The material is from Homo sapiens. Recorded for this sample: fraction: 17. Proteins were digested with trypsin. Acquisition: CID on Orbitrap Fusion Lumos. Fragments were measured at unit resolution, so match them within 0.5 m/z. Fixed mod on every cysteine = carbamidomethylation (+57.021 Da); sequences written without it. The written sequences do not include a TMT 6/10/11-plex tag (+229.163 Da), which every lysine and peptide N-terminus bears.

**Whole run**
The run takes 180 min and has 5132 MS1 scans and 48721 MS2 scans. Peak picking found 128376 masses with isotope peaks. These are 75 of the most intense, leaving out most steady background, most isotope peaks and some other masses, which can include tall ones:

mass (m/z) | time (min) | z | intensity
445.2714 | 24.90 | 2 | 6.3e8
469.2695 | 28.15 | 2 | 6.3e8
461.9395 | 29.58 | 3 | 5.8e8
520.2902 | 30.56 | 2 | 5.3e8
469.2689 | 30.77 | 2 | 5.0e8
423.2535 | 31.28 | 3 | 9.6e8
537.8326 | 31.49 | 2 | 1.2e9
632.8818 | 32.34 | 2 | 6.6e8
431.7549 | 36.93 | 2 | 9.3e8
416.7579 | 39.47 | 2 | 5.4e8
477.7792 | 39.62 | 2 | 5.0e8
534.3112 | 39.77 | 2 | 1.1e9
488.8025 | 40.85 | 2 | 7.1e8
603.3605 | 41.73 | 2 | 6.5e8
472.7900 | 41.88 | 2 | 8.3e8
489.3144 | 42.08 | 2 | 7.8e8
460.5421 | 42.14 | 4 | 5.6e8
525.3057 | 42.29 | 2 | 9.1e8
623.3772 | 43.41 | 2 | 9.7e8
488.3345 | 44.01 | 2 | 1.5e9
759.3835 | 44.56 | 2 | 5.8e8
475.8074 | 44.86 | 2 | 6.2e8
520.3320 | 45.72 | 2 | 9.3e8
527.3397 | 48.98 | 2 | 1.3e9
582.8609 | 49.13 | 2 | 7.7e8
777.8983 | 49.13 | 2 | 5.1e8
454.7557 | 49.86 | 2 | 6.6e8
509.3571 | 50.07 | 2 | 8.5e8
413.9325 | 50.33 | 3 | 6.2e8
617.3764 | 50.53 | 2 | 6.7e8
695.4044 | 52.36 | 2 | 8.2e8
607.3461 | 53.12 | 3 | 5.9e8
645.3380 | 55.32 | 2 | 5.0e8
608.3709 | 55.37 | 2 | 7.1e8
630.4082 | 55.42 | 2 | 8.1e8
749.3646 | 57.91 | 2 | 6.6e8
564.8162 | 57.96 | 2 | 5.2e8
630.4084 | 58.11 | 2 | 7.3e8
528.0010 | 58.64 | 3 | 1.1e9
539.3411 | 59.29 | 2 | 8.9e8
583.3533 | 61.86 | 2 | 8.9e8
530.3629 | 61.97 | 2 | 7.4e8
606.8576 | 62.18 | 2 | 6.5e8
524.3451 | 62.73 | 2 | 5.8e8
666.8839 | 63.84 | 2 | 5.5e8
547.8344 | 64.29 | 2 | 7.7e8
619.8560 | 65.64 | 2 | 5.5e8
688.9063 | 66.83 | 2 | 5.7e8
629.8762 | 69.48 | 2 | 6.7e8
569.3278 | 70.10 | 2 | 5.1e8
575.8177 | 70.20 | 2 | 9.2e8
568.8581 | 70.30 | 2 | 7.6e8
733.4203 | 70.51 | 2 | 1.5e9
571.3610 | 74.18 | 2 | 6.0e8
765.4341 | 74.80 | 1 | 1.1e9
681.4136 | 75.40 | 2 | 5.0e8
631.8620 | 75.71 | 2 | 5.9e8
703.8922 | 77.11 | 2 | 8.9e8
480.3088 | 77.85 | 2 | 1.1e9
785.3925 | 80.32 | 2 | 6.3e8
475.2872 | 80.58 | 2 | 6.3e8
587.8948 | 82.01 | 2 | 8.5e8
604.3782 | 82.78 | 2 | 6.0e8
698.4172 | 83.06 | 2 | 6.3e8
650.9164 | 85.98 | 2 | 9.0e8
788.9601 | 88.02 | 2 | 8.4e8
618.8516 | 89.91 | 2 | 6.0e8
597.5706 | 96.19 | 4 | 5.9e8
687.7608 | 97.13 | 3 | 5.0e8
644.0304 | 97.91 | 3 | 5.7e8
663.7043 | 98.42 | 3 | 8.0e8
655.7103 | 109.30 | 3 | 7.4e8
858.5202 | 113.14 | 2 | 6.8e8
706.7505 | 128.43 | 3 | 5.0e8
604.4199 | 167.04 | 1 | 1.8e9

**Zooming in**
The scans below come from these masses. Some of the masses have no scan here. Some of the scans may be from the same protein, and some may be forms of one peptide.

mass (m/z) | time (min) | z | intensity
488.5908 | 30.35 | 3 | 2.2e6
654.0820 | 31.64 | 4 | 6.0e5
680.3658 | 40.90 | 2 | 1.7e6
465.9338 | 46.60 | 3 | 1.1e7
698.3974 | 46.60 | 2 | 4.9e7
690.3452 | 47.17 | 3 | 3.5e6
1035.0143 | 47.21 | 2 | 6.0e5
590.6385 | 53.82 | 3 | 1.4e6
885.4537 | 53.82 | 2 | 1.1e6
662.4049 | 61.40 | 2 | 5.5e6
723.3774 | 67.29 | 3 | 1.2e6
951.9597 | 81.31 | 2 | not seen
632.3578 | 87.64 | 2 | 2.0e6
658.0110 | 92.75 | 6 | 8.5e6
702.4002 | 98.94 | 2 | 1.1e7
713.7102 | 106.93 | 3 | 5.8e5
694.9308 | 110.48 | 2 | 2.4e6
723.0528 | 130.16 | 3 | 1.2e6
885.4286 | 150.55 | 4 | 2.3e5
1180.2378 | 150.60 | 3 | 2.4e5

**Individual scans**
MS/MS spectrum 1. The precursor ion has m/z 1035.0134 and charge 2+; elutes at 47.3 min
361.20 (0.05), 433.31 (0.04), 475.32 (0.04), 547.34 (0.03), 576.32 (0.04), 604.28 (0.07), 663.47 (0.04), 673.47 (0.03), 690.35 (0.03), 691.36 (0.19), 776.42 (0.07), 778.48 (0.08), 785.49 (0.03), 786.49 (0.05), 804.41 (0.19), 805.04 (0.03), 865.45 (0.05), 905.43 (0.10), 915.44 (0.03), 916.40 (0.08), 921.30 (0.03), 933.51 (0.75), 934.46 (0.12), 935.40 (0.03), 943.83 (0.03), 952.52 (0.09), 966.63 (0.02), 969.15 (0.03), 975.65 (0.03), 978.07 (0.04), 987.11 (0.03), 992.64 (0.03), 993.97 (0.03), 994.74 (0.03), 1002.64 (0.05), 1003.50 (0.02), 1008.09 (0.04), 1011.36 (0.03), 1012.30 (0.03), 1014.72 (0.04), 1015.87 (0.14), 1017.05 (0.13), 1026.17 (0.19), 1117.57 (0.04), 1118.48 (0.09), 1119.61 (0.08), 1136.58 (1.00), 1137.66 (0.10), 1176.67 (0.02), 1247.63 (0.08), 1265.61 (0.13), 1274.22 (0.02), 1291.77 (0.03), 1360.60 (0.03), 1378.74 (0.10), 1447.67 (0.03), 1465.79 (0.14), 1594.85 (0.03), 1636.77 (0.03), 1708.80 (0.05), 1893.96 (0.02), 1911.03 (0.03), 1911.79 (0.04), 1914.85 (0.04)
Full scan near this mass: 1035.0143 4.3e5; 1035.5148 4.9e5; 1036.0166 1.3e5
Best hit: MNESLEPSSSSGSNGK 99%
Peak annotations:
- b1, 361.20
- y2, 433.31
- b2, 475.32
- y3, 547.34
- a3, 576.32
- b3, 604.28
- a4, 663.47
- b4 or y5, 691.36
- a5, 776.42
- y6, 778.48
- b5-H2O, 786.49
- b5, 804.41
- y7, 865.45
- a6, 905.43
- b6-H2O, 915.44
- b6-NH3, 916.40
- b6, 933.51
- y8, 952.52
- a7, 1002.64
- precursor-H2O²⁺, 1026.17
- b8, 1117.57
- y10, 1136.58
- y10 M+1, 1137.66
- a9, 1176.67
- y11-H2O, 1247.63
- y11, 1265.61
- b11-H2O, 1360.60
- y12, 1378.74
- y13-H2O, 1447.67
- y13, 1465.79
- y14, 1594.85
- b14, 1636.77
- y15, 1708.80

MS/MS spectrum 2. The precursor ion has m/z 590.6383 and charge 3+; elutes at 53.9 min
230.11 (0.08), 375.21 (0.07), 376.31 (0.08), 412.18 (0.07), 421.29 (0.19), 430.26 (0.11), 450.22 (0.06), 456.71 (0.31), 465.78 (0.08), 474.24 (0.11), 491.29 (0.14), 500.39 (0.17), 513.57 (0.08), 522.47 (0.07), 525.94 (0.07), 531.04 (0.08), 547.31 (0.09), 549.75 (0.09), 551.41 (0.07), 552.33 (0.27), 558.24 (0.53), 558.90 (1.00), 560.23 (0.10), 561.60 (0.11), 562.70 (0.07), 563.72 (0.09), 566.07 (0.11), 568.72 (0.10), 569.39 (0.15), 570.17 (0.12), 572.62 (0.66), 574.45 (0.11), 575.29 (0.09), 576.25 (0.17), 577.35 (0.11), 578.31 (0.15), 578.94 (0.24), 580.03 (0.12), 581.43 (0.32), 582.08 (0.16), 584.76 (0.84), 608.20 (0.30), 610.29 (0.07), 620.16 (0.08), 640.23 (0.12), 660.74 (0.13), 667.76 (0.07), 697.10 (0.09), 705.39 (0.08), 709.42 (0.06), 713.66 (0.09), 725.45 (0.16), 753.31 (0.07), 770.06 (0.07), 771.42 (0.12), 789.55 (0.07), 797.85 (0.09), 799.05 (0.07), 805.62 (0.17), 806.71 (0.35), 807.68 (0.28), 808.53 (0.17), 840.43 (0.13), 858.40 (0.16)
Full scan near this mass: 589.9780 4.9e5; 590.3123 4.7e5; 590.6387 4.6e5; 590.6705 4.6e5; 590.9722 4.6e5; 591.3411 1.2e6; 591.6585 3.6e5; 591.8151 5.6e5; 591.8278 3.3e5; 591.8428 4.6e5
Best hit: TVPGEQASYGTFQR 99%
Peak annotations:
- b2, 430.26
- y3, 450.22
- b7²⁺, 456.71
- b8²⁺, 500.39
- y4, 551.41
- b9²⁺, 582.08
- precursor-H2O³⁺, 584.76
- y5, 608.20
- b10²⁺, 610.29
- y6-H2O, 753.31
- y6, 771.42
- b13-H2O²⁺, 789.55
- y7, 858.40

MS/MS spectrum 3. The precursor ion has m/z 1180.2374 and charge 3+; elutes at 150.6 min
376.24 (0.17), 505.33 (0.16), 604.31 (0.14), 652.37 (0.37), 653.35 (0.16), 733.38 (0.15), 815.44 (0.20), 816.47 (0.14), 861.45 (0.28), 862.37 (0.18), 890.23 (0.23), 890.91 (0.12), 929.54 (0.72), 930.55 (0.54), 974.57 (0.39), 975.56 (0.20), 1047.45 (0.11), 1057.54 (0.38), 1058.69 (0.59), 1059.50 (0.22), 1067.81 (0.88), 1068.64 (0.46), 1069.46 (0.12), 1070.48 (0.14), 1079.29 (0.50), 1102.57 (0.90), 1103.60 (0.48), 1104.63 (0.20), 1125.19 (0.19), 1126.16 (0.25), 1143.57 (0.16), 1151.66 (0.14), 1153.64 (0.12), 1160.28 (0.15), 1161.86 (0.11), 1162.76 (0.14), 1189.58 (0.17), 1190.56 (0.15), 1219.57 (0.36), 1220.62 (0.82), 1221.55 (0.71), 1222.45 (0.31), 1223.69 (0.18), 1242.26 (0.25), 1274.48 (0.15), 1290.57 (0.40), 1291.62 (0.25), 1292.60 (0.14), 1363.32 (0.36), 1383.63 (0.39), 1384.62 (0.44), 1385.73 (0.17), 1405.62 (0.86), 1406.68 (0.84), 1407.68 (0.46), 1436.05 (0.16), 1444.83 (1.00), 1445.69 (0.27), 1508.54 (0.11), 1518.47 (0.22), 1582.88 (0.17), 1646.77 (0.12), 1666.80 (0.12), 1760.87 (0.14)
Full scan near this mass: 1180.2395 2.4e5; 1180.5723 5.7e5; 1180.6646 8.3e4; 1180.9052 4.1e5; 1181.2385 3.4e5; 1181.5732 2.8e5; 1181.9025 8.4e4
Best hit: IQMMQLQSTDPYLDDFYYQNYFEK 99%
Peak annotations:
- y1, 376.24
- y2, 505.33
- y3, 652.37
- y3 M+1, 653.35
- b4, 733.38
- y4, 815.44
- b5, 861.45
- b5 M+1, 862.37
- b13²⁺, 890.23
- y5, 929.54
- y5 M+1, 930.55
- b6, 974.57
- b6 M+1, 975.56
- y6, 1057.54
- y14²⁺, 1067.81
- b7, 1102.57
- b7 M+1, 1103.60
- y15²⁺, 1125.19
- b17²⁺, 1160.28
- b8, 1189.58
- b8 M+1, 1190.56
- y7, 1220.62
- y7 M+1, 1221.55
- b9, 1290.57
- b9 M+1, 1291.62
- y8, 1383.63
- b10, 1405.62
- b10 M+1, 1406.68
- y11 or b13-H2O, 1760.87

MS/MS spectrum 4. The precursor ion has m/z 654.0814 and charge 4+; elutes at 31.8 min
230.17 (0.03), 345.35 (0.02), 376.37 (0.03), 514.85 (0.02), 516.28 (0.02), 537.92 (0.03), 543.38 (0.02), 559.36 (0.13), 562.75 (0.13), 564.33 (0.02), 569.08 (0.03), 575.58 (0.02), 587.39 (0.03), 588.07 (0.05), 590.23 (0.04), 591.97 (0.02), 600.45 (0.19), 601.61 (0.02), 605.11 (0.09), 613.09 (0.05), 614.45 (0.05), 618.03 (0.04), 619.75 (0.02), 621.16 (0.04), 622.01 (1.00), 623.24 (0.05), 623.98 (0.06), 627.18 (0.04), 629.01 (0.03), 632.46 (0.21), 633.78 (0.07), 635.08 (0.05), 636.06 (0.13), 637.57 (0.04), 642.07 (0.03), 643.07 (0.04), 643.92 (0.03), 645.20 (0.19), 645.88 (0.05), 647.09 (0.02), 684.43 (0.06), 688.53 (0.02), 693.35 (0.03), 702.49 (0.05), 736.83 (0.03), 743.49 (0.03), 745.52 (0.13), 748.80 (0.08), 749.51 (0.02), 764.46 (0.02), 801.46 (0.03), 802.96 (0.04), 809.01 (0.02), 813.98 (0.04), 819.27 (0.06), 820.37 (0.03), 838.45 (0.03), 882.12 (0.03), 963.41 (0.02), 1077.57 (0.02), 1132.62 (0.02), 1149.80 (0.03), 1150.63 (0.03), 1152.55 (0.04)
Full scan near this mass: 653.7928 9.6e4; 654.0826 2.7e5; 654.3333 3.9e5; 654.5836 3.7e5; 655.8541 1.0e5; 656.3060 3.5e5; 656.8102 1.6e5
Best hit: RYTNSSADNEECRVPTQK 99%
Peak annotations:
- y1, 376.37
- y7²⁺ or y12³⁺, 559.36
- b8²⁺, 562.75
- y3-H2O, 587.39
- b13³⁺ or y3, 605.11
- a3, 622.01
- b3-H2O, 632.46
- y9²⁺, 688.53
- y4, 702.49
- y10²⁺, 745.52
- b11²⁺, 748.80
- b4, 764.46
- y5, 801.46
- y11²⁺, 802.96
- y12²⁺, 838.45
- y13²⁺, 882.12

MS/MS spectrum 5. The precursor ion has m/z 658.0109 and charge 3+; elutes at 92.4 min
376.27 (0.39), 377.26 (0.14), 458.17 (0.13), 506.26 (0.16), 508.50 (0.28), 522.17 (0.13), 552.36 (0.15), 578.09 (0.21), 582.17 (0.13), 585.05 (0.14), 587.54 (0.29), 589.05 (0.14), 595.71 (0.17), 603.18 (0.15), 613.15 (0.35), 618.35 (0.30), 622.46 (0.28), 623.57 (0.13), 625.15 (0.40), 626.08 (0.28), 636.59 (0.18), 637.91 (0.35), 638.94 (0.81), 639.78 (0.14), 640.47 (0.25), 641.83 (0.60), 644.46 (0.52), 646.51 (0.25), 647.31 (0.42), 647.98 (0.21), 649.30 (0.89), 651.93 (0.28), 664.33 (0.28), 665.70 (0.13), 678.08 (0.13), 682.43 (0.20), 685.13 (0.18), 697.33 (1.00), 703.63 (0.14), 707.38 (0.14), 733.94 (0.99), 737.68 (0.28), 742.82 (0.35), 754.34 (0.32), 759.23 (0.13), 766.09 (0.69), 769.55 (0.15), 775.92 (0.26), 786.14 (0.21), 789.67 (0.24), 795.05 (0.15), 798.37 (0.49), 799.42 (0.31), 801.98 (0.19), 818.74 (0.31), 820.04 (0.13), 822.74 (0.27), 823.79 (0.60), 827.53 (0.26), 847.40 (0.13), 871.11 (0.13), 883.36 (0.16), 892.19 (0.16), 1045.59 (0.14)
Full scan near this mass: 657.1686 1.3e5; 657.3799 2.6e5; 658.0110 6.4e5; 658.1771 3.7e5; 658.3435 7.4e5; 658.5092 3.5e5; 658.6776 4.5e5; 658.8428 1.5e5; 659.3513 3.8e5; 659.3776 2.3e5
Best hit: no reliable match

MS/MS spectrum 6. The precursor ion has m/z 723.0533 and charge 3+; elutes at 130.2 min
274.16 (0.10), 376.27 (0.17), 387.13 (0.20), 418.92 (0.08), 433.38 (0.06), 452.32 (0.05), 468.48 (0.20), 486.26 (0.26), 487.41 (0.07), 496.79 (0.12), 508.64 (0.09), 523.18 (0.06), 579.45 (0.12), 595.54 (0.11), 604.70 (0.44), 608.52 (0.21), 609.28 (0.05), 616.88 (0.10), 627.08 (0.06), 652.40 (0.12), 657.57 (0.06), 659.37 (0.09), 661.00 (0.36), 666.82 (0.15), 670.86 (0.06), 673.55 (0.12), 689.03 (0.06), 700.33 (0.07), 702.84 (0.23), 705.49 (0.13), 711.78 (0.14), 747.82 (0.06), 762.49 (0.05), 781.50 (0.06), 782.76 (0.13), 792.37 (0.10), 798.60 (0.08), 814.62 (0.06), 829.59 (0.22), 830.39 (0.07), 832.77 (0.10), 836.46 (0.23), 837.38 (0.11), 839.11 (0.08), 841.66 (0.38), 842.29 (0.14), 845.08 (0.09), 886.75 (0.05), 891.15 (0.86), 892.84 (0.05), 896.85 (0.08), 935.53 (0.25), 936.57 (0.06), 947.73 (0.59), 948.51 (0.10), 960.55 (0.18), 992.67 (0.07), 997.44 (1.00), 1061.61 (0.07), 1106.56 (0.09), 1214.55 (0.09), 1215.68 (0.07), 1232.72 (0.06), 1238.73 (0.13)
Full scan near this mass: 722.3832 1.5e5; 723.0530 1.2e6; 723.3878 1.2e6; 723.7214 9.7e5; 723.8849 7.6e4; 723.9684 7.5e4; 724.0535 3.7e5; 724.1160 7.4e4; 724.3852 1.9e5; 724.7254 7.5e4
Best hit: LIGCYVGNTMEDVVLVR 99%
Peak annotations:
- y2, 274.16
- y3, 387.13
- b6²⁺ or y4-H2O, 468.48
- y4, 486.26
- y4 M+1, 487.41
- y10-H2O²⁺, 579.45
- b9-H2O²⁺, 595.54
- b9²⁺, 604.70
- y11²⁺, 616.88
- y12-H2O²⁺, 657.57
- b10-H2O²⁺, 661.00
- y12²⁺, 666.82
- b4, 673.55
- y6, 700.33
- y13²⁺, 747.82
- b12²⁺, 792.37
- y7, 829.59
- b5, 836.46
- b5 M+1, 837.38
- b13²⁺, 841.66
- b14²⁺, 891.15
- b6, 935.53
- b6 M+1, 936.57
- b15²⁺, 947.73
- y8, 960.55
- b7, 992.67
- b16²⁺, 997.44
- y9, 1061.61
- b8, 1106.56
- y11, 1232.72

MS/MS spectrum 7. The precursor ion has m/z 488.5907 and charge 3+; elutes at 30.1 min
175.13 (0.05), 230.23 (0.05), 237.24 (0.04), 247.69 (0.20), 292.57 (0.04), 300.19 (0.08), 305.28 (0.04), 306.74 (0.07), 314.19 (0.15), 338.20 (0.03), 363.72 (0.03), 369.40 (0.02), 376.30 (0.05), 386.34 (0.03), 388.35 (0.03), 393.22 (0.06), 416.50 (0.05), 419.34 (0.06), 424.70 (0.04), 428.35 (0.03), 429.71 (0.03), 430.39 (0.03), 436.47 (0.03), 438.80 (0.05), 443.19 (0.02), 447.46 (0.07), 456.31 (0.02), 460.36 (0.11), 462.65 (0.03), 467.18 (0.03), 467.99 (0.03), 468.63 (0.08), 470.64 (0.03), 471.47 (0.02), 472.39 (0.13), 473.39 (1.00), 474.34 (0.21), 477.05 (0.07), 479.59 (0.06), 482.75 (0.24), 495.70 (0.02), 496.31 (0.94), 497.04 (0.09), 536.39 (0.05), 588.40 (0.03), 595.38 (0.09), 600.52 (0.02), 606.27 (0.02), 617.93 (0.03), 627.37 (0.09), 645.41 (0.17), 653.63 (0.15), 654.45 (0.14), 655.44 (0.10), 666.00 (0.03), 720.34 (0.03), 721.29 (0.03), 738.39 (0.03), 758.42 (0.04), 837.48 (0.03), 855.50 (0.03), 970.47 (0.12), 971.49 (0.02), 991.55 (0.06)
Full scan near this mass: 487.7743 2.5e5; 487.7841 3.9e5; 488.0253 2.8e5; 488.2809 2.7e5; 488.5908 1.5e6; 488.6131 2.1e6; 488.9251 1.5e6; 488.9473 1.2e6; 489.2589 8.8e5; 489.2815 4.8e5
Best hit: YPHVEDYRR 99%
Peak annotations:
- y1, 175.13
- y3²⁺, 247.69
- b3²⁺ or y2-NH3, 314.19
- b4²⁺, 363.72
- b1, 393.22
- b5²⁺, 428.35
- b2-H2O, 472.39
- precursor-H2O³⁺, 482.75
- y8²⁺, 536.39
- b3, 627.37
- b8²⁺, 645.41
- y5, 738.39
- b5, 855.50
- b6, 970.47
- b6 M+1, 971.49

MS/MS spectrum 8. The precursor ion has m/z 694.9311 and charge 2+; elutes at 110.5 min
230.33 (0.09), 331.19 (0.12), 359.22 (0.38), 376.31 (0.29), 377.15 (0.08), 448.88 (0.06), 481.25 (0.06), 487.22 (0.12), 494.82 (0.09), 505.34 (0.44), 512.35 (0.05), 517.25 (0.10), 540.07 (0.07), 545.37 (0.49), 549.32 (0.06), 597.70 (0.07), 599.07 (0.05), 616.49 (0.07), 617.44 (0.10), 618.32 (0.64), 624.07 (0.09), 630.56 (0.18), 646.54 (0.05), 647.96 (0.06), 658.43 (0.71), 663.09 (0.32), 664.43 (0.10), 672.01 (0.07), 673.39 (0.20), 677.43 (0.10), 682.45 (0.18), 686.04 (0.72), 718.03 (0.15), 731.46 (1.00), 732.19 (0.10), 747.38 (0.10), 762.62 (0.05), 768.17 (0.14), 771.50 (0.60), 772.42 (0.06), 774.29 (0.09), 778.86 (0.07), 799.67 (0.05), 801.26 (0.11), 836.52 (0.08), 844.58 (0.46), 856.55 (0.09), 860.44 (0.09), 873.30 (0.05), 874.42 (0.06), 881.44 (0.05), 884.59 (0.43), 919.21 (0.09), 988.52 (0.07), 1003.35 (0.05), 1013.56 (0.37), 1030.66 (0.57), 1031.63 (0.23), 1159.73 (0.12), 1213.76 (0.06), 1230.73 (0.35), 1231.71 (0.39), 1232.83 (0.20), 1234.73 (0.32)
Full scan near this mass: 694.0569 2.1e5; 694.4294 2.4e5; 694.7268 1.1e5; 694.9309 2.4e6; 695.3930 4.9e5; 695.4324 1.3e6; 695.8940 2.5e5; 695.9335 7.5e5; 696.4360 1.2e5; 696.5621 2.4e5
Best hit: EWILLEK 99%
Peak annotations:
- a1, 331.19
- b1, 359.22
- y1, 376.31
- y1 M+1, 377.15
- y2-H2O, 487.22
- y2, 505.34
- a2, 517.25
- b2, 545.37
- y3, 618.32
- b3, 658.43
- precursor-H2O²⁺, 686.04
- y4, 731.46
- b4, 771.50
- b4 M+1, 772.42
- y5, 844.58
- a5, 856.55
- b5, 884.59
- b6, 1013.56
- y6, 1030.66
- y6 M+1, 1031.63

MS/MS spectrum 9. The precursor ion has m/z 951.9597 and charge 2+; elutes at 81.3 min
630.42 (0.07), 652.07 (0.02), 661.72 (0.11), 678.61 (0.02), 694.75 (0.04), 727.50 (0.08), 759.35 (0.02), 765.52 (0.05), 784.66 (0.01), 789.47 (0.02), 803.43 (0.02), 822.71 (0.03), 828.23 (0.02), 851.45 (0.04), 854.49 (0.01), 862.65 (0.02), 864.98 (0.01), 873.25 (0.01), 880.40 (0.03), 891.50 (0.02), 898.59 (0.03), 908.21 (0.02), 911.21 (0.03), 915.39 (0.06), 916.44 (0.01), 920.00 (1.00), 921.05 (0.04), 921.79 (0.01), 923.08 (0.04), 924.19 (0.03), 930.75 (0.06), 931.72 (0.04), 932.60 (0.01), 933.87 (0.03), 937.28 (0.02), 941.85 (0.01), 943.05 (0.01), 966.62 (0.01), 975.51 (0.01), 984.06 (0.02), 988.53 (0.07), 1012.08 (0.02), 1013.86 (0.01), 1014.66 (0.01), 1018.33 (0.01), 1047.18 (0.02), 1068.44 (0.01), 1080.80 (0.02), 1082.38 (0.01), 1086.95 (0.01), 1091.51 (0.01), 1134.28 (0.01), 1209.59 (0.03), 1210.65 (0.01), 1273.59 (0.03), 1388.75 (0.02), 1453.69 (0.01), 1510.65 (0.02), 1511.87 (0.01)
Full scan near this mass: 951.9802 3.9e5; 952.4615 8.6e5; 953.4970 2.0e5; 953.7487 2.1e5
Best hit: VSVDNEDSYM[+15.9949]LVMR 55%; alternatively VSVDNEDSYMLVM[+15.9949]R 35%
Peak annotations, assuming the first:
- b4, 630.42
- y11²⁺, 694.75
- b5-NH3, 727.50
- y7-NH3, 898.59
- y7, 915.39
- y7 M+1, 916.44
- b7, 988.53
- y10, 1273.59

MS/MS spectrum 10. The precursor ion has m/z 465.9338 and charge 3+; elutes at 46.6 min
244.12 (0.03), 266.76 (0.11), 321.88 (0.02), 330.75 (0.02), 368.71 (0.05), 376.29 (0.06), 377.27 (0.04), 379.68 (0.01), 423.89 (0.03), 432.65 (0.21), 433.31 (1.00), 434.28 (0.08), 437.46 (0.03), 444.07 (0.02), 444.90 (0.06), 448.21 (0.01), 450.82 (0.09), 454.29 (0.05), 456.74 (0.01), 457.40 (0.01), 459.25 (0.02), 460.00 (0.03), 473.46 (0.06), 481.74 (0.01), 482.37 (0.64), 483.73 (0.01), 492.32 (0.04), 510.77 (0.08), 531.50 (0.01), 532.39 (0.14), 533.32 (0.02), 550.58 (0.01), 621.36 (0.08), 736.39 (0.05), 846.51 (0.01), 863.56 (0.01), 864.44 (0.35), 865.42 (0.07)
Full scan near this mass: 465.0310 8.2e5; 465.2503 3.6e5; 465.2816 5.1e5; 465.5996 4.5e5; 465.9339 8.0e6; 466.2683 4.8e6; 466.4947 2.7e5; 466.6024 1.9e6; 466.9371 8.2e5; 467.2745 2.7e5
Best hit: VYEDQVGK 99%
Peak annotations:
- y3²⁺, 266.76
- b4²⁺, 368.71
- y1, 376.29
- b5-H2O²⁺, 423.89
- b5²⁺, 432.65
- y2, 433.31
- y2 M+1, 434.28
- precursor-H2O³⁺, 460.00
- b6-H2O²⁺, 473.46
- b6²⁺, 482.37
- b2, 492.32
- b7²⁺, 510.77
- y3, 532.39
- y3 M+1, 533.32
- b3, 621.36
- b4, 736.39
- b5, 864.44
- b5 M+1, 865.42

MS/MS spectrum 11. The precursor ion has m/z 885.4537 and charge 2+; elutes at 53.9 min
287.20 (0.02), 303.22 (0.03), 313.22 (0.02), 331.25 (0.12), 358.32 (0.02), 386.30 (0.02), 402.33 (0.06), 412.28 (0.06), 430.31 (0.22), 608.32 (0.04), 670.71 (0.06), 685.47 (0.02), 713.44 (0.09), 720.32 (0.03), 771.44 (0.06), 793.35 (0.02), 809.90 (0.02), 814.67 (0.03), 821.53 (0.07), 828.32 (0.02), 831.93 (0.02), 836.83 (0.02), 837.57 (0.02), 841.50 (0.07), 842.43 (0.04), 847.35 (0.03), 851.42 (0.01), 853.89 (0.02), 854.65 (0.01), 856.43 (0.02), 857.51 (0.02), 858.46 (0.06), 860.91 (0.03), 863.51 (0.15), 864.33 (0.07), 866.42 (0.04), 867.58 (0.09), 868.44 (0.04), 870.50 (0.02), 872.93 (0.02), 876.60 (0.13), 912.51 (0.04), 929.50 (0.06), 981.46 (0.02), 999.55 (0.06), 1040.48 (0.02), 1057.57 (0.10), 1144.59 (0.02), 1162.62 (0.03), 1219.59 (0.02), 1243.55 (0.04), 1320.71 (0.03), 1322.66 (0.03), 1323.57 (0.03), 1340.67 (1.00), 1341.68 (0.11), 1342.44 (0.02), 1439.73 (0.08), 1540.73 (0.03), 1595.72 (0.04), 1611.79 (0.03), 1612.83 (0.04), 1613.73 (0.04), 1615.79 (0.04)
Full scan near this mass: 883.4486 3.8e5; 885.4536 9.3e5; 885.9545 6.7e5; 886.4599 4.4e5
Same neutral mass as scan 2, in a different charge state and at about the same time. The peaks in common include scan 2's b2, y5, y6 and y7.
Best hit: TVPGEQASYGTFQR 99%
Peak annotations:
- b1, 331.25
- a2, 402.33
- b2-H2O, 412.28
- b2, 430.31
- y5, 608.32
- b5, 713.44
- y13²⁺, 720.32
- y6, 771.44
- b6, 841.50
- b6 M+1, 842.43
- y7, 858.46
- precursor-H2O²⁺, 876.60
- b7, 912.51
- y8, 929.50
- b8, 999.55
- y9, 1057.57
- b9-H2O, 1144.59
- b9, 1162.62
- y11, 1243.55
- b11, 1320.71
- y12-H2O, 1322.66
- y12, 1340.67
- y12 M+1, 1341.68
- y13, 1439.73
- b13, 1595.72

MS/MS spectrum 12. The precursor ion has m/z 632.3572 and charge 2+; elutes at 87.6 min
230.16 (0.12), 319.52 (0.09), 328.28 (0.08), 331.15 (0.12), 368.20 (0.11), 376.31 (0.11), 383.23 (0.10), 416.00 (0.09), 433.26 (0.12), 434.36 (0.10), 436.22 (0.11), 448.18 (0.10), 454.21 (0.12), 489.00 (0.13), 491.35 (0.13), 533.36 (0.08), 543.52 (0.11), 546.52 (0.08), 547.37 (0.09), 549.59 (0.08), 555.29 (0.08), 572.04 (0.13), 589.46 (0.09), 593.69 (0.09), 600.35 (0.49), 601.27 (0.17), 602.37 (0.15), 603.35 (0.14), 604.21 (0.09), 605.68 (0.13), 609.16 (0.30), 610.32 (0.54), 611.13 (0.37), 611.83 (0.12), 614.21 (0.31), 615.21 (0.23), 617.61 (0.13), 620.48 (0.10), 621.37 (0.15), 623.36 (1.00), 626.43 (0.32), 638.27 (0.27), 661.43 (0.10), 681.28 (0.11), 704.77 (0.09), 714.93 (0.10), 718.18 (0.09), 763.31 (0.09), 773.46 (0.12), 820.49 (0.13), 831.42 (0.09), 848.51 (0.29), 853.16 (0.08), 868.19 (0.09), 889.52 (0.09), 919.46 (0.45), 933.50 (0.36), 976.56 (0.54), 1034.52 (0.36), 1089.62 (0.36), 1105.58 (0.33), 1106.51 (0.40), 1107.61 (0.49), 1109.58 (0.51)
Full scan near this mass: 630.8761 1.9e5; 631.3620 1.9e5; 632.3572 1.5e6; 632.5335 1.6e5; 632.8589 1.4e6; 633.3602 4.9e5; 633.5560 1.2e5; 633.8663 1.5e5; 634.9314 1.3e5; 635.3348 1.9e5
Best hit: TCFPLAGLR 99%
Peak annotations:
- y3-NH3, 328.28
- b1, 331.15
- b2, 491.35
- a3, 610.32
- precursor-H2O²⁺, 623.36
- y6, 626.43
- b3, 638.27
- y7, 773.46
- a5, 820.49
- b5, 848.51
- b6, 919.46
- y8, 933.50
- b7, 976.56
- b8, 1089.62

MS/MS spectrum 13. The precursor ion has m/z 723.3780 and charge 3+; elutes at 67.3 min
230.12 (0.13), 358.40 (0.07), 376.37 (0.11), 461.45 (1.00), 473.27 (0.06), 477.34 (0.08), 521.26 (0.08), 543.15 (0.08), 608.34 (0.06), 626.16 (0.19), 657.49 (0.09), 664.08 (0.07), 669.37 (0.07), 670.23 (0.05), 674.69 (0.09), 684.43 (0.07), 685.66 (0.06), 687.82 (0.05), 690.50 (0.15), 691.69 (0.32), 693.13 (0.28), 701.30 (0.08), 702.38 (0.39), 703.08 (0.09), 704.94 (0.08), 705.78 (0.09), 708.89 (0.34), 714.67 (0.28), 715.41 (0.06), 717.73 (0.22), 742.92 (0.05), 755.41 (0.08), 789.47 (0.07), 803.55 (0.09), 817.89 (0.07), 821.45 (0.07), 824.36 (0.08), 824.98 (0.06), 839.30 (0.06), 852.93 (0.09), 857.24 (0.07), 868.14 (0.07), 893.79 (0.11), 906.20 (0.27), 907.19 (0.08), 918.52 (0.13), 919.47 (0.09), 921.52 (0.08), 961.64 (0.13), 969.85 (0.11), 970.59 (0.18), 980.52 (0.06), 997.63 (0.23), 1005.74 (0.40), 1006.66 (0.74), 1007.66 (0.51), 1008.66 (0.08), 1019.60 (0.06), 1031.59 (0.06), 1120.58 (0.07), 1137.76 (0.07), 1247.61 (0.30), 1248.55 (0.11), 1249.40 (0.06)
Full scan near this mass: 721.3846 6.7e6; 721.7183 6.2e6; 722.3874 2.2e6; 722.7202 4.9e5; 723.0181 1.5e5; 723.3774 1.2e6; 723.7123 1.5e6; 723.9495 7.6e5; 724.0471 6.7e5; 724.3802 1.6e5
Best hit: QYYAYLTDTQCKR 99%
Peak annotations:
- b1, 358.40
- y5²⁺, 461.45
- b2, 521.26
- y8²⁺, 626.16
- b9²⁺, 674.69
- b3, 684.43
- precursor-H2O³⁺, 717.73
- y10²⁺, 742.92
- b4, 755.41
- y4-NH3, 803.55
- y11²⁺, 824.36
- y12²⁺, 906.20
- b5, 918.52
- b5 M+1, 919.47
- y5, 921.52
- b12²⁺, 997.63
- y6-NH3, 1019.60
- b6, 1031.59
- y7-NH3, 1120.58
- y7, 1137.76
- b8, 1247.61
- b8 M+1, 1248.55

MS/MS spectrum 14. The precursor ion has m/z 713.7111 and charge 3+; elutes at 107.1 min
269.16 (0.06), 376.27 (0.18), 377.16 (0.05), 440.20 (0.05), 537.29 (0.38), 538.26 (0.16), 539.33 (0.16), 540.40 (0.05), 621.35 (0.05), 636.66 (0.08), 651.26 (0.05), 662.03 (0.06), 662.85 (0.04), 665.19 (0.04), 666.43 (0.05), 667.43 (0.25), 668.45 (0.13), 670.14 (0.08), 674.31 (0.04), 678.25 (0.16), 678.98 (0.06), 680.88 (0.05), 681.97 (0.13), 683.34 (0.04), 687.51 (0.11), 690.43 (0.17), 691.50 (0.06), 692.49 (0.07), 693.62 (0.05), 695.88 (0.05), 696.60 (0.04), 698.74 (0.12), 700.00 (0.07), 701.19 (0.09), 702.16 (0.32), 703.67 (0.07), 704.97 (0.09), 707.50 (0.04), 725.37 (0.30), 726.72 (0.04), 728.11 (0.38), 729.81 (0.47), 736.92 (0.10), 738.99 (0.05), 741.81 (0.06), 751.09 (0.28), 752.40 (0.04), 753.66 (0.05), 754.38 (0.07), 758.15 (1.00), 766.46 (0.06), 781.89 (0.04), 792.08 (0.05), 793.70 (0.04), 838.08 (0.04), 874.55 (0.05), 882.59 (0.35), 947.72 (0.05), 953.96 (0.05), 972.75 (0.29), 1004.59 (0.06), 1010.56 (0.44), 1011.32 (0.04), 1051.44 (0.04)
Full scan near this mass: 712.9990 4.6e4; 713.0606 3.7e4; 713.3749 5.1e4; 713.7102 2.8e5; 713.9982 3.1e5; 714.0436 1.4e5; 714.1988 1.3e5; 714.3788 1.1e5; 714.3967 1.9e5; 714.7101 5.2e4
Best hit: FDYVFAENGTVQYK 90%
Peak annotations:
- y1, 376.27
- y2, 539.33
- y2 M+1, 540.40
- y3, 667.43
- y3 M+1, 668.45
- b10-H2O²⁺, 678.25
- b10²⁺, 687.51
- b11-H2O²⁺, 728.11
- b11²⁺, 736.92
- b4, 754.38
- y4, 766.46
- b6, 972.75

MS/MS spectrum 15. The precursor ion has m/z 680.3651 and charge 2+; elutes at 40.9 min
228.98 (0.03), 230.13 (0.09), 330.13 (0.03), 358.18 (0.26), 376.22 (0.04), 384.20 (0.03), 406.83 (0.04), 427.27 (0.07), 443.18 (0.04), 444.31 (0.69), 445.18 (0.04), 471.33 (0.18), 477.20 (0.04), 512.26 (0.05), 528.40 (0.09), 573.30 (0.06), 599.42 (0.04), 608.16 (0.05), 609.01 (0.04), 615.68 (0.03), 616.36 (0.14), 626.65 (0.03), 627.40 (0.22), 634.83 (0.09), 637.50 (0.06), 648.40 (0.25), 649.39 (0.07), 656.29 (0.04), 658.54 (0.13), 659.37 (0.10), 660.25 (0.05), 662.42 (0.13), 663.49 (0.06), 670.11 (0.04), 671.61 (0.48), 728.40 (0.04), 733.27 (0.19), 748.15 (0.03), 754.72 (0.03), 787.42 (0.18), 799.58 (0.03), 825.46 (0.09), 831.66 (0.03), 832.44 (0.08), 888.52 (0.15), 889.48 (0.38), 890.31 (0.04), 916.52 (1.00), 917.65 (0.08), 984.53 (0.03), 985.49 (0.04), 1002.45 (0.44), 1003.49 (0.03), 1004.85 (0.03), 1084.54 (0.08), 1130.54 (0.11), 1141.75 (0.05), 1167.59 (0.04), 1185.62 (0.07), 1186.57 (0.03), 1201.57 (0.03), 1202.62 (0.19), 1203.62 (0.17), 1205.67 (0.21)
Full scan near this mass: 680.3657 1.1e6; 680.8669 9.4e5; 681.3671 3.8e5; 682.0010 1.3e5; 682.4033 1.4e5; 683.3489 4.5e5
Best hit: QLGVCEPATR 99%
Peak annotations:
- b1, 358.18
- y4-NH3, 427.27
- y4, 444.31
- b2, 471.33
- b3, 528.40
- y5, 573.30
- a4, 599.42
- b4, 627.40
- precursor-H2O²⁺, 671.61
- y6, 733.27
- b5, 787.42
- y7, 832.44
- a6, 888.52
- y8, 889.48
- y8 M+1, 890.31
- b6, 916.52
- b6 M+1, 917.65
- y9-H2O, 984.53
- y9, 1002.45
- y9 M+1, 1003.49
- b8, 1084.54
- b9-H2O, 1167.59
- b9, 1185.62
- b9 M+1, 1186.57

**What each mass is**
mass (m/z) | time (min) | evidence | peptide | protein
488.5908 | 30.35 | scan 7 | YPHVEDYRR | PSME3
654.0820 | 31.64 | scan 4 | RYTNSSADNEECRVPTQK | TENM3
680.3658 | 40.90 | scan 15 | QLGVCEPATR | TENM3
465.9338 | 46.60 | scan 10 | VYEDQVGK | EMC1
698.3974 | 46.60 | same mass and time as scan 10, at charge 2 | VYEDQVGK | EMC1
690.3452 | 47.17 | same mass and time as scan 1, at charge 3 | MNESLEPSSSSGSNGK | RAB3D
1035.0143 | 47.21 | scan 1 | MNESLEPSSSSGSNGK | RAB3D
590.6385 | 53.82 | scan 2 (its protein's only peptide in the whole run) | TVPGEQASYGTFQR | USP43 (rests on one peptide)
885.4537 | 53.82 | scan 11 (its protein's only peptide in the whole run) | TVPGEQASYGTFQR | USP43 (rests on one peptide)
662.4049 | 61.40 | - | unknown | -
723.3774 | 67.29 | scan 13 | QYYAYLTDTQCKR | PTDSS1
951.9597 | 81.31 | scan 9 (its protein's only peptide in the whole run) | VSVDNEDSYM[+15.9949]LVMR (site uncertain) | PIP4K2C (rests on one peptide)
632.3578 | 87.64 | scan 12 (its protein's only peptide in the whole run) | TCFPLAGLR | ARHGEF17 (rests on one peptide)
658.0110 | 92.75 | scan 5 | unknown | -
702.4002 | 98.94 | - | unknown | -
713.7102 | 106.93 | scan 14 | FDYVFAENGTVQYK | PMM1
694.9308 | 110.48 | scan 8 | EWILLEK | XPO4
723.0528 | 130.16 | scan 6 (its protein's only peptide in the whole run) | LIGCYVGNTMEDVVLVR | ETNK1 (rests on one peptide)
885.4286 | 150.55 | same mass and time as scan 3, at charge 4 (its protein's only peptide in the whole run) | IQMMQLQSTDPYLDDFYYQNYFEK | PATL1 (rests on one peptide)
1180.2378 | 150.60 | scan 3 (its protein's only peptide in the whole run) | IQMMQLQSTDPYLDDFYYQNYFEK | PATL1 (rests on one peptide)

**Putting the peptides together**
- Scans 4 and 15: 2 peptides of Teneurin-3 (TENM3, Q9P273). These scans cover residues 22-39 and 85-94 of its 2699 residues.